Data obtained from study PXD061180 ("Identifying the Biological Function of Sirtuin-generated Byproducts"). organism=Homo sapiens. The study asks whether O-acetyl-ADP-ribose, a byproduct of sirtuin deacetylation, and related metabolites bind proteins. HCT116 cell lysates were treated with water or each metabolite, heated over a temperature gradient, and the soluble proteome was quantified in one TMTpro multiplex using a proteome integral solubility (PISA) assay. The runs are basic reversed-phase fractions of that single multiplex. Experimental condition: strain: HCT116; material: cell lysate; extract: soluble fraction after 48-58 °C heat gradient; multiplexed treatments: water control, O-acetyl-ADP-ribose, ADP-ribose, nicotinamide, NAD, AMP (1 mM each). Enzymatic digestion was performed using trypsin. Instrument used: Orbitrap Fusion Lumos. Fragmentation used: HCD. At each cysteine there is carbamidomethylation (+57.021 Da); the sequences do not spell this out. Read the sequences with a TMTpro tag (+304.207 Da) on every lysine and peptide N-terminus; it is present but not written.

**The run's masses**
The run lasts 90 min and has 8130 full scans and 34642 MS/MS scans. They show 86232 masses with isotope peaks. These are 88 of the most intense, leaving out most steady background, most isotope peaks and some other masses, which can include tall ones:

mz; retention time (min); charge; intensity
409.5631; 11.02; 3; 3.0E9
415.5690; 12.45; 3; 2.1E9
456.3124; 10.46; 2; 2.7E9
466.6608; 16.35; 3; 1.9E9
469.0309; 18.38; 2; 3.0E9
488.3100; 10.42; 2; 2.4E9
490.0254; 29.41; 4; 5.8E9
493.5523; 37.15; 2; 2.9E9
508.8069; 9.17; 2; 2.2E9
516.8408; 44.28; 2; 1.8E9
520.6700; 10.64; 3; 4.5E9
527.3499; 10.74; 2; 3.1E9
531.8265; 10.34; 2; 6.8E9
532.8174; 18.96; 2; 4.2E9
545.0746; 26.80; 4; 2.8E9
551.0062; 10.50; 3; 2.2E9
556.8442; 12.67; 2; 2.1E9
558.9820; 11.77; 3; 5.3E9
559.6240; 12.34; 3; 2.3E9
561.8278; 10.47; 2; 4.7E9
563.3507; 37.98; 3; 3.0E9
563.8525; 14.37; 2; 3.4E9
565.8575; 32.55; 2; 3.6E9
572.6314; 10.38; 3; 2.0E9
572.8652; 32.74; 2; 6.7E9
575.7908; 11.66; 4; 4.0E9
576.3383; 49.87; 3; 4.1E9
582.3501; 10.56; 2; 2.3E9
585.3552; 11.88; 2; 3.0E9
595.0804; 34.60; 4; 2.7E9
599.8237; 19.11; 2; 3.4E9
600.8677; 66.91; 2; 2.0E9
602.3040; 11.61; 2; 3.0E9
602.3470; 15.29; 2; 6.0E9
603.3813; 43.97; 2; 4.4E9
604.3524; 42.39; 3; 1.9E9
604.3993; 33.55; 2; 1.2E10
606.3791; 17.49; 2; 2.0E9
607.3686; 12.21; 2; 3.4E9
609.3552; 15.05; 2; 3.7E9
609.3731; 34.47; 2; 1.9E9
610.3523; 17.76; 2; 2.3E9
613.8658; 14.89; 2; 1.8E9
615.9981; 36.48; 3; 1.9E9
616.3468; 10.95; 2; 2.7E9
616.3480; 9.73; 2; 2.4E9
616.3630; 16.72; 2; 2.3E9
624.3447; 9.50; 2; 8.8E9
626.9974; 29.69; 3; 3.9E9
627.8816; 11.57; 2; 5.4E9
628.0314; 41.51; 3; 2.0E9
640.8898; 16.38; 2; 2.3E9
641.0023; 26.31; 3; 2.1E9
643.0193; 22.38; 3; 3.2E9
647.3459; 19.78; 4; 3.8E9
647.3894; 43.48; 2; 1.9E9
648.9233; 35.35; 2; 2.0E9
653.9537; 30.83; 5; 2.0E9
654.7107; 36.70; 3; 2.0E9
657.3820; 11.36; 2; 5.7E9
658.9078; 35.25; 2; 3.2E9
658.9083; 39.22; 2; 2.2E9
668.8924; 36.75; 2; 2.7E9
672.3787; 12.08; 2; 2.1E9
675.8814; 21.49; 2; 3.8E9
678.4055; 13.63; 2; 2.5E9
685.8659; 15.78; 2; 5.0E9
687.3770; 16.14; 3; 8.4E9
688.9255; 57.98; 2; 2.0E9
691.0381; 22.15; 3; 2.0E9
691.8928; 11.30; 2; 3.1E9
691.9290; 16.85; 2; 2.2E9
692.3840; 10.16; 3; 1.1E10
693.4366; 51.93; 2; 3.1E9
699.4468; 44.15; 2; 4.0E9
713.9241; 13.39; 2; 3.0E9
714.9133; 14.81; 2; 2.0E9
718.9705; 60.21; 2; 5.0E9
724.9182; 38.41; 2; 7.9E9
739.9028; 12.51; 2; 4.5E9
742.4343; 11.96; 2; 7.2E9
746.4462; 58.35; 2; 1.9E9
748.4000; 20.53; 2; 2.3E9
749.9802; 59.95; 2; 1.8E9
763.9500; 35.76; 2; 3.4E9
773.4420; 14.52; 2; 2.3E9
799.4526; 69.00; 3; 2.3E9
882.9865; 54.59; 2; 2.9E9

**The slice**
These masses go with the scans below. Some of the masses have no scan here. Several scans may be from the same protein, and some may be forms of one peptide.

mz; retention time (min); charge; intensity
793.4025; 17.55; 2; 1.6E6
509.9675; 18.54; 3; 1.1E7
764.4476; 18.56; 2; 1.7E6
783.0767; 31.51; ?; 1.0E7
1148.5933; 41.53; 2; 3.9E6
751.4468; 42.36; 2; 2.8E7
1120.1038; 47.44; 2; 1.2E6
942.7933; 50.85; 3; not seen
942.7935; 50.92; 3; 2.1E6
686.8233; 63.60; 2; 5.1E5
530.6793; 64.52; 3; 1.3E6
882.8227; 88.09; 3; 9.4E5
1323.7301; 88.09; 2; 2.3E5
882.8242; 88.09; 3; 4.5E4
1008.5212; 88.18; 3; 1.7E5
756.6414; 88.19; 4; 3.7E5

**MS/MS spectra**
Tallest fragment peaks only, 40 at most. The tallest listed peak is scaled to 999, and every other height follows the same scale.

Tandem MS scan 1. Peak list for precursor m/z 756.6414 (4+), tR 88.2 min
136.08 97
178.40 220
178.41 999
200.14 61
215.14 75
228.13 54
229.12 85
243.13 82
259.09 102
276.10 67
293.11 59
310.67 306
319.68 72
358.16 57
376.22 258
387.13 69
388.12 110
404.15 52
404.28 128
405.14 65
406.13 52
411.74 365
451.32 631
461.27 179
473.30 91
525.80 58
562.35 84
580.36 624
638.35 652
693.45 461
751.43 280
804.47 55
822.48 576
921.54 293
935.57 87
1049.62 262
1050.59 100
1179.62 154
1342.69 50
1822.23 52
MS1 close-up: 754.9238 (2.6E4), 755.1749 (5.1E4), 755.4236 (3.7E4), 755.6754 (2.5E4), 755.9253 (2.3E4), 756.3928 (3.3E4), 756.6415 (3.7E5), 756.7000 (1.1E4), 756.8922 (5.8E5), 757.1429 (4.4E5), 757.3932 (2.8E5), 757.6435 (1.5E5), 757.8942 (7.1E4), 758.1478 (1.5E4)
Suggested sequence: VSM[Oxidation]LAVEEYEEM[Oxidation]QVNLELEK (confident, 99%)
Peaks accounted for: b3 = 638.35, y1 = 451.32, y2 = 580.36, b5 = 822.48, y3 = 693.45, b6 = 921.54, b4 = 751.43, y6 = 1049.62, b8 = 1179.62, b1 = 404.28, int. EEM[Oxidation]-H2O = 388.12, int. EE = 259.09, imm Y = 136.08, b2-H2O = 473.30, y5 = 935.57, int. VE = 229.12, y2-H2O = 562.35, int. LE = 243.13, int. LE-CO = 215.14, int. EM[Oxidation]Q-H2O = 387.13, int. M[Oxidation]Q = 276.10, int. EM[Oxidation]Q = 405.14, int. QV-CO = 200.14, int. EY = 293.11, int. VEE = 358.16, y4-H2O = 804.47, int. QV = 228.13, int. EEM[Oxidation] = 406.13, b9 = 1342.69

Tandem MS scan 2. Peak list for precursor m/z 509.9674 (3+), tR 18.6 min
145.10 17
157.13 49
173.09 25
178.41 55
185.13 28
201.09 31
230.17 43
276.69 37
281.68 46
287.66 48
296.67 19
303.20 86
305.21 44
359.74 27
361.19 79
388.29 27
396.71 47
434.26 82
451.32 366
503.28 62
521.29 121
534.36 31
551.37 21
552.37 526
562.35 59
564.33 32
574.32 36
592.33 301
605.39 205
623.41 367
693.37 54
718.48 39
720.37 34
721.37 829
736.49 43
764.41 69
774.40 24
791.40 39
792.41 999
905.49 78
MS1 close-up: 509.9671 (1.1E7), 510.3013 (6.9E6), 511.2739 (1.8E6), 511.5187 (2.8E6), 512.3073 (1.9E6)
Suggested sequence: ESAEALATK (confident, 99%)
Peaks accounted for: b5 = 792.41, b4 = 721.37, y2 = 552.37, y3 = 623.41, y1 = 451.32, b3 = 592.33, y3-H2O = 605.39, b2 = 521.29, y3-H2O++ = 303.20, b1 = 434.26, b6 = 905.49, a5 = 764.41, b2-H2O = 503.28, a4 = 693.37, int. AL-CO = 157.13, whole tag = 305.21, y4 = 736.49, y4-H2O = 718.48, y2++ = 276.69, b3-H2O = 574.32, a3 = 564.33, int. AE = 201.09, y2-H2O = 534.36, int. AL = 185.13, y4-H2O++ = 359.74, int. AT = 173.09, b5-H2O = 774.40, int. AT-CO = 145.10

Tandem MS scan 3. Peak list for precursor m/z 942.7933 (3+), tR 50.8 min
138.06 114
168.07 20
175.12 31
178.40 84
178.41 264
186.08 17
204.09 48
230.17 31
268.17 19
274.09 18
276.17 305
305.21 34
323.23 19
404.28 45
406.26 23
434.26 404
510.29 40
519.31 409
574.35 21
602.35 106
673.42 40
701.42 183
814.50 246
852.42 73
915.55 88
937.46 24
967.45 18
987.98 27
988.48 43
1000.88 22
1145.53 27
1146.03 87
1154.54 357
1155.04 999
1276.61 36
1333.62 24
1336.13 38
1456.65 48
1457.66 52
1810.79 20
Suggested sequence: VDPPFRPCLQSEEDVSQFDTR (fairly confident, 90%)
Peaks accounted for: b2 = 519.31, y19++ = 1154.54, y2 = 276.17, y19-NH3++ = 1146.03, y7 = 852.42, b1 = 404.28, b14++ isotope = 988.48, whole tag = 305.21, y1 = 175.12, y19-H2O++ = 1145.53, b14++ = 987.98, y15 = 1810.79, y8 = 967.45

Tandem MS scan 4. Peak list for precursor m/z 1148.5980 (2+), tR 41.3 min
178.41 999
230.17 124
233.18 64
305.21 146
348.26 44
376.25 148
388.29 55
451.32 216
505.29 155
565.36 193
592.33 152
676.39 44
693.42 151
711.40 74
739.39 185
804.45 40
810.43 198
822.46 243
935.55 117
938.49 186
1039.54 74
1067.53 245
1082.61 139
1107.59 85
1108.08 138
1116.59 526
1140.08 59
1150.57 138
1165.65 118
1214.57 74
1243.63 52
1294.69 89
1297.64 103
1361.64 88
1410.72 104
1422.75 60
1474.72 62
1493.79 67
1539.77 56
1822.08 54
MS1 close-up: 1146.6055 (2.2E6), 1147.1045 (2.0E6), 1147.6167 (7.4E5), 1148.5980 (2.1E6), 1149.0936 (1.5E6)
Suggested sequence: AESFAQEM[Oxidation]FIEQNK (confident, 99%)
Peaks accounted for: precursor-CH4SO++ = 1116.59, b7 = 1067.53, y4 = 822.46, y1 = 451.32, b5 = 810.43, y2 = 565.36, b6 = 938.49, b4 = 739.39, b2 = 505.29, b3 = 592.33, y3 = 693.42, b1 = 376.25, whole tag = 305.21, y6 = 1082.61, b8-CH4SO = 1150.57, y7-CH4SO = 1165.65, y5 = 935.55, b10-CH4SO = 1410.72, b9-CH4SO = 1297.64, y8-CH4SO = 1294.69, b9 = 1361.64, a7 = 1039.54, b8 = 1214.57, a4 = 711.40, y10-CH4SO = 1493.79, b10 = 1474.72, y9-CH4SO = 1422.75, precursor-NH3++ = 1140.08, y10-H2O = 1539.77, a1 = 348.26, y3-NH3 = 676.39, y4-H2O = 804.45

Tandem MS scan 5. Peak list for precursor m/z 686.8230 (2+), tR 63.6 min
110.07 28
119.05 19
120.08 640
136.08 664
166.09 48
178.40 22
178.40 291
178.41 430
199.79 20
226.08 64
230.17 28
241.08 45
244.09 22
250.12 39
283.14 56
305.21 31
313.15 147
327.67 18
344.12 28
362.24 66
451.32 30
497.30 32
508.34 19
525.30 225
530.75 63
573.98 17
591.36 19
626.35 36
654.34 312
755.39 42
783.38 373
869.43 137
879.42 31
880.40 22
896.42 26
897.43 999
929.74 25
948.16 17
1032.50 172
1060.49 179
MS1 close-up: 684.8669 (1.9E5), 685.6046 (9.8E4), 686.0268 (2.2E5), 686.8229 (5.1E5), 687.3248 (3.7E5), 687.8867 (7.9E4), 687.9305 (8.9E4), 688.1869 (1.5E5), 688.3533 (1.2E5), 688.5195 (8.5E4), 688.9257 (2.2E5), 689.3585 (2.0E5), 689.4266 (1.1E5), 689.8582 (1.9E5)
Suggested sequence: GYEENYFF (confident, 99%)
Peaks accounted for: b5 = 897.43, imm Y = 136.08, imm F = 120.08, b4 = 783.38, b3 = 654.34, b2 = 525.30, b6 = 1060.49, a6 = 1032.50, y2 = 313.15, a5 = 869.43, b1 = 362.24, int. EN-H2O = 226.08, y1 = 166.09, a4 = 755.39, a3 = 626.35, a2 = 497.30, whole tag = 305.21, b5-H2O = 879.42, b5-NH3 = 880.40, int. EN = 244.09

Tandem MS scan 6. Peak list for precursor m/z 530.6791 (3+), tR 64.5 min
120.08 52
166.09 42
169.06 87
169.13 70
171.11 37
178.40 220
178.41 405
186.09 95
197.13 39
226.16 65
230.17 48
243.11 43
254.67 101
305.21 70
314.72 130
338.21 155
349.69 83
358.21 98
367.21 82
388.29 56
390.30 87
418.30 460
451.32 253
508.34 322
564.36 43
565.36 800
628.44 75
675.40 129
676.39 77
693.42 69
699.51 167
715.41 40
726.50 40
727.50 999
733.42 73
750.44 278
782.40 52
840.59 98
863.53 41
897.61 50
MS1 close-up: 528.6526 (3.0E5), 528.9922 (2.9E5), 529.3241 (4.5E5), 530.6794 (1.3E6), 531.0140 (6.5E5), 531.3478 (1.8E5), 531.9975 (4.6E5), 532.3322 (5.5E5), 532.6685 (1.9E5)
Suggested sequence: IIPVIGQGGK (confident, 99%)
Peaks accounted for: b4 = 727.50, y3 = 565.36, b1 = 418.30, y2 = 508.34, y5 = 750.44, y1 = 451.32, a4 = 699.51, y2++ = 254.67, b5 = 840.59, int. GQ = 186.09, a1 = 390.30, y5-NH3++ = 367.21, y4-NH3 = 676.39, b3 = 628.44, y5-NH3 = 733.42, whole tag = 305.21, int. PV-CO = 169.13, y4 = 693.42, y1++ = 226.16, b6 = 897.61, int. GQG = 243.11, y6 = 863.53, int. PV = 197.13, int. IG = 171.11

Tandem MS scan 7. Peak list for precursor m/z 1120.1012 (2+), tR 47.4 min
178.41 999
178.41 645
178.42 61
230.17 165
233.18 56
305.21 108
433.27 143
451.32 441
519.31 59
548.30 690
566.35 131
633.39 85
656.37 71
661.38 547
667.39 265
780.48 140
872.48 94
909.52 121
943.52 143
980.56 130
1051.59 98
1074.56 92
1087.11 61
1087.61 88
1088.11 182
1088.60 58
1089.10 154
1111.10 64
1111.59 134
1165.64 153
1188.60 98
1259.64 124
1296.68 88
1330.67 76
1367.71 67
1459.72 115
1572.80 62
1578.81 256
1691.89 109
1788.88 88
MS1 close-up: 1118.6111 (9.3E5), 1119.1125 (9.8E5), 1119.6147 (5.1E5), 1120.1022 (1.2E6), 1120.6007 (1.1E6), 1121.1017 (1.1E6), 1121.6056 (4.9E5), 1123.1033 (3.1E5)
Suggested sequence: QDLPNAMNAAEITDK (confident, 99%)
Peaks accounted for: b2 = 548.30, b3 = 661.38, y1 = 451.32, y3 = 667.39, y12 = 1578.81, y8 = 1165.64, b1 = 433.27, b6 = 943.52, y4 = 780.48, precursor-NH3++ = 1111.59, y2 = 566.35, y6 = 980.56, b9 = 1259.64, y5 = 909.52, b11 = 1459.72, y13 = 1691.89, whole tag = 305.21, y7 = 1051.59, b8 = 1188.60, b5 = 872.48, b7 = 1074.56, b14 = 1788.88, y9 = 1296.68, a3 = 633.39, b10 = 1330.67, y10 = 1367.71, precursor-H2O++ = 1111.10, b12 = 1572.80

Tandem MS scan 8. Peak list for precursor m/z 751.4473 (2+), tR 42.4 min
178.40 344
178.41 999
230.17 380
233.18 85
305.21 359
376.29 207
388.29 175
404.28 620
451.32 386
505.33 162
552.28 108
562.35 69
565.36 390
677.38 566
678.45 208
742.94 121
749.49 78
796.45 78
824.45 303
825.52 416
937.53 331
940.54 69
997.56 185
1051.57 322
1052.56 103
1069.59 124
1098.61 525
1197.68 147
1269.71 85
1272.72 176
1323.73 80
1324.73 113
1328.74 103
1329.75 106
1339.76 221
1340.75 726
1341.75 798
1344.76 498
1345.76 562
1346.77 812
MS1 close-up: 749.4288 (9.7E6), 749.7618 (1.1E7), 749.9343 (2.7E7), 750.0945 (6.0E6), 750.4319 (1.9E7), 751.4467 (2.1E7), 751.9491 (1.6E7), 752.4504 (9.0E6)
Suggested sequence: VGSEFVQK (fairly confident, 95%)
Peaks accounted for: b1 = 404.28, b4 = 677.38, y7 = 1098.61, y4 = 825.52, y1 = 451.32, whole tag = 305.21, y5-NH3 = 937.53, b7 = 1051.57, b5 = 824.45, y3 = 678.45, a1 = 376.29, precursor-NH3++ = 742.94, a5 = 796.45, y2-NH3 = 562.35

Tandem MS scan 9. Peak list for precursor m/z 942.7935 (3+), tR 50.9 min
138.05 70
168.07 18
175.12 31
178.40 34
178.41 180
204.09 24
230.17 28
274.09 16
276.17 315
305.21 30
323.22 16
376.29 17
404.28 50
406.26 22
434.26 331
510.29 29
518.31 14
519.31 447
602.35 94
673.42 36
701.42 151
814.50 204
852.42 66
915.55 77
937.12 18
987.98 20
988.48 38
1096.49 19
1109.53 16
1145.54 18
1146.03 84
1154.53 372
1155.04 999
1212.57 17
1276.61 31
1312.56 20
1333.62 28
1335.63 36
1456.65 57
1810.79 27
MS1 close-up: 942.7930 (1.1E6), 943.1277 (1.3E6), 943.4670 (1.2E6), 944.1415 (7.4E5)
The same precursor as scan 3 and at about the same time. Shared peaks include that scan's b1, b2, b14++, y1, y2, y7, y15 and y19++.
Suggested sequence: VDPPFRPCLQSEEDVSQFDTR (fairly confident, 90%)
Peaks accounted for: y19++ isotope = 1155.04, b2 = 519.31, y19++ = 1154.53, y2 = 276.17, y19-NH3++ = 1146.03, y7 = 852.42, b1 = 404.28, b14++ isotope = 988.48, y1 = 175.12, whole tag = 305.21, y15 = 1810.79, b14++ = 987.98, y11 = 1312.56, y9 = 1096.49, precursor-NH3+++ = 937.12, y19-H2O++ = 1145.54, a1 = 376.29

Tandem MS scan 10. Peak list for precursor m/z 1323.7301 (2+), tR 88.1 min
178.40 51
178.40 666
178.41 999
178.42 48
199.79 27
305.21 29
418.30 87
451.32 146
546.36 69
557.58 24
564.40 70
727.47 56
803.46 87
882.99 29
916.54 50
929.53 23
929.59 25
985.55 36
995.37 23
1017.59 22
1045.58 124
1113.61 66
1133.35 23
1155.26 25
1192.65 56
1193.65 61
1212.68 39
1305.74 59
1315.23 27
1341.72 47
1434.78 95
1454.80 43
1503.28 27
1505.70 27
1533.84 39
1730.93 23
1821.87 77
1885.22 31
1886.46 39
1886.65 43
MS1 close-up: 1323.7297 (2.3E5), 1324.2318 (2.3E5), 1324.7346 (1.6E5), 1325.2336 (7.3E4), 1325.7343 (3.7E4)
Suggested sequence: LQQELEFLEVQEEYIK (confident, 99%)
Peaks accounted for: y1 = 451.32, b6 = 1045.58, b9 = 1434.78, b4 = 803.46, b1 = 418.30, y2 = 564.40, b2 = 546.36, y6 = 1113.61, b7 isotope = 1193.65, b8 = 1305.74, b7 = 1192.65, y3 = 727.47, b5 = 916.54, y8 = 1341.72, y9 = 1454.80, y7 = 1212.68, b10 = 1533.84, y5 = 985.55, whole tag = 305.21, precursor-NH3++ = 1315.23, y11 = 1730.93, a6 = 1017.59

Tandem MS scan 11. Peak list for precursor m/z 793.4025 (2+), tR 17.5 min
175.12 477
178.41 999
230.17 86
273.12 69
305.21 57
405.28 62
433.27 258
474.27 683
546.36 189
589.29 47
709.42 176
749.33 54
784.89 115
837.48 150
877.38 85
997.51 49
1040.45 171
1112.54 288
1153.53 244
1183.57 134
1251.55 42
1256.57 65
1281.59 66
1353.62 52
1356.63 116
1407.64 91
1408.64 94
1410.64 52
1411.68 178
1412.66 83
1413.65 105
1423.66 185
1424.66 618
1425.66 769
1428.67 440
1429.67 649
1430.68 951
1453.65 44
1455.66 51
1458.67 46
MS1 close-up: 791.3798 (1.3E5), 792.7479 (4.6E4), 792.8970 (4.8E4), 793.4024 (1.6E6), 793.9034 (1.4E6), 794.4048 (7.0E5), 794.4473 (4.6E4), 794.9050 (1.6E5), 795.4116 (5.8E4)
Suggested sequence: QLYQCDAIDR (confident, 99%)
Peaks accounted for: y4 = 474.27, y1 = 175.12, b6 = 1112.54, b1 = 433.27, y9 = 1153.53, b2 = 546.36, b9 = 1411.68, b3 = 709.42, y8 = 1040.45, b4 = 837.48, b7 = 1183.57, precursor-NH3++ = 784.89, y7 = 877.38, y2-NH3 = 273.12, a1 = 405.28, whole tag = 305.21, y6 = 749.33, b5 = 997.51, y5 = 589.29

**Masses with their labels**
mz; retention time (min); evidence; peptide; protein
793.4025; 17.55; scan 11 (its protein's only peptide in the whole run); QLYQCDAIDR; DHX40 (rests on one peptide)
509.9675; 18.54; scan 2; ESAEALATK; SHTN1
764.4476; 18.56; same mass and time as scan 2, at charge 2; ESAEALATK; SHTN1
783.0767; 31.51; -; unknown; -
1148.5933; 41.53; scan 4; AESFAQEM[Oxidation]FIEQNK; SHTN1
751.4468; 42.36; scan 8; VGSEFVQK; PSMC4
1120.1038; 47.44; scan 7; QDLPNAMNAAEITDK; ARF3 (or a close relative)
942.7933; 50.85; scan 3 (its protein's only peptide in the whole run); VDPPFRPCLQSEEDVSQFDTR; RPS6KB2 (rests on one peptide)
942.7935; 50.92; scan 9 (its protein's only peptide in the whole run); VDPPFRPCLQSEEDVSQFDTR; RPS6KB2 (rests on one peptide)
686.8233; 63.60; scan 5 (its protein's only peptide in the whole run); GYEENYFF; PAF1 (rests on one peptide)
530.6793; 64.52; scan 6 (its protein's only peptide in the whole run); IIPVIGQGGK; PDE8A (rests on one peptide)
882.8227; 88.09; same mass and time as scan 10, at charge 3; LQQELEFLEVQEEYIK; PSMC4
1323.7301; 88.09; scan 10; LQQELEFLEVQEEYIK; PSMC4
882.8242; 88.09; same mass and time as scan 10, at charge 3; LQQELEFLEVQEEYIK; PSMC4
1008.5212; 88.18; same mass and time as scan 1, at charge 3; VSM[Oxidation]LAVEEYEEM[Oxidation]QVNLELEK; SHTN1
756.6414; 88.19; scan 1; VSM[Oxidation]LAVEEYEEM[Oxidation]QVNLELEK; SHTN1

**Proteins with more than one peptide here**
- Scans 1, 2 and 4: 3 peptides of Shootin-1 (SHTN1, A0MZ66). These scans cover residues 81-89, 206-225 and 231-244 of its 631 residues.
- Scans 8 and 10: 2 peptides of 26S proteasome regulatory subunit 6B (PSMC4, P43686). These scans cover residues 47-62 and 231-238 of its 418 residues.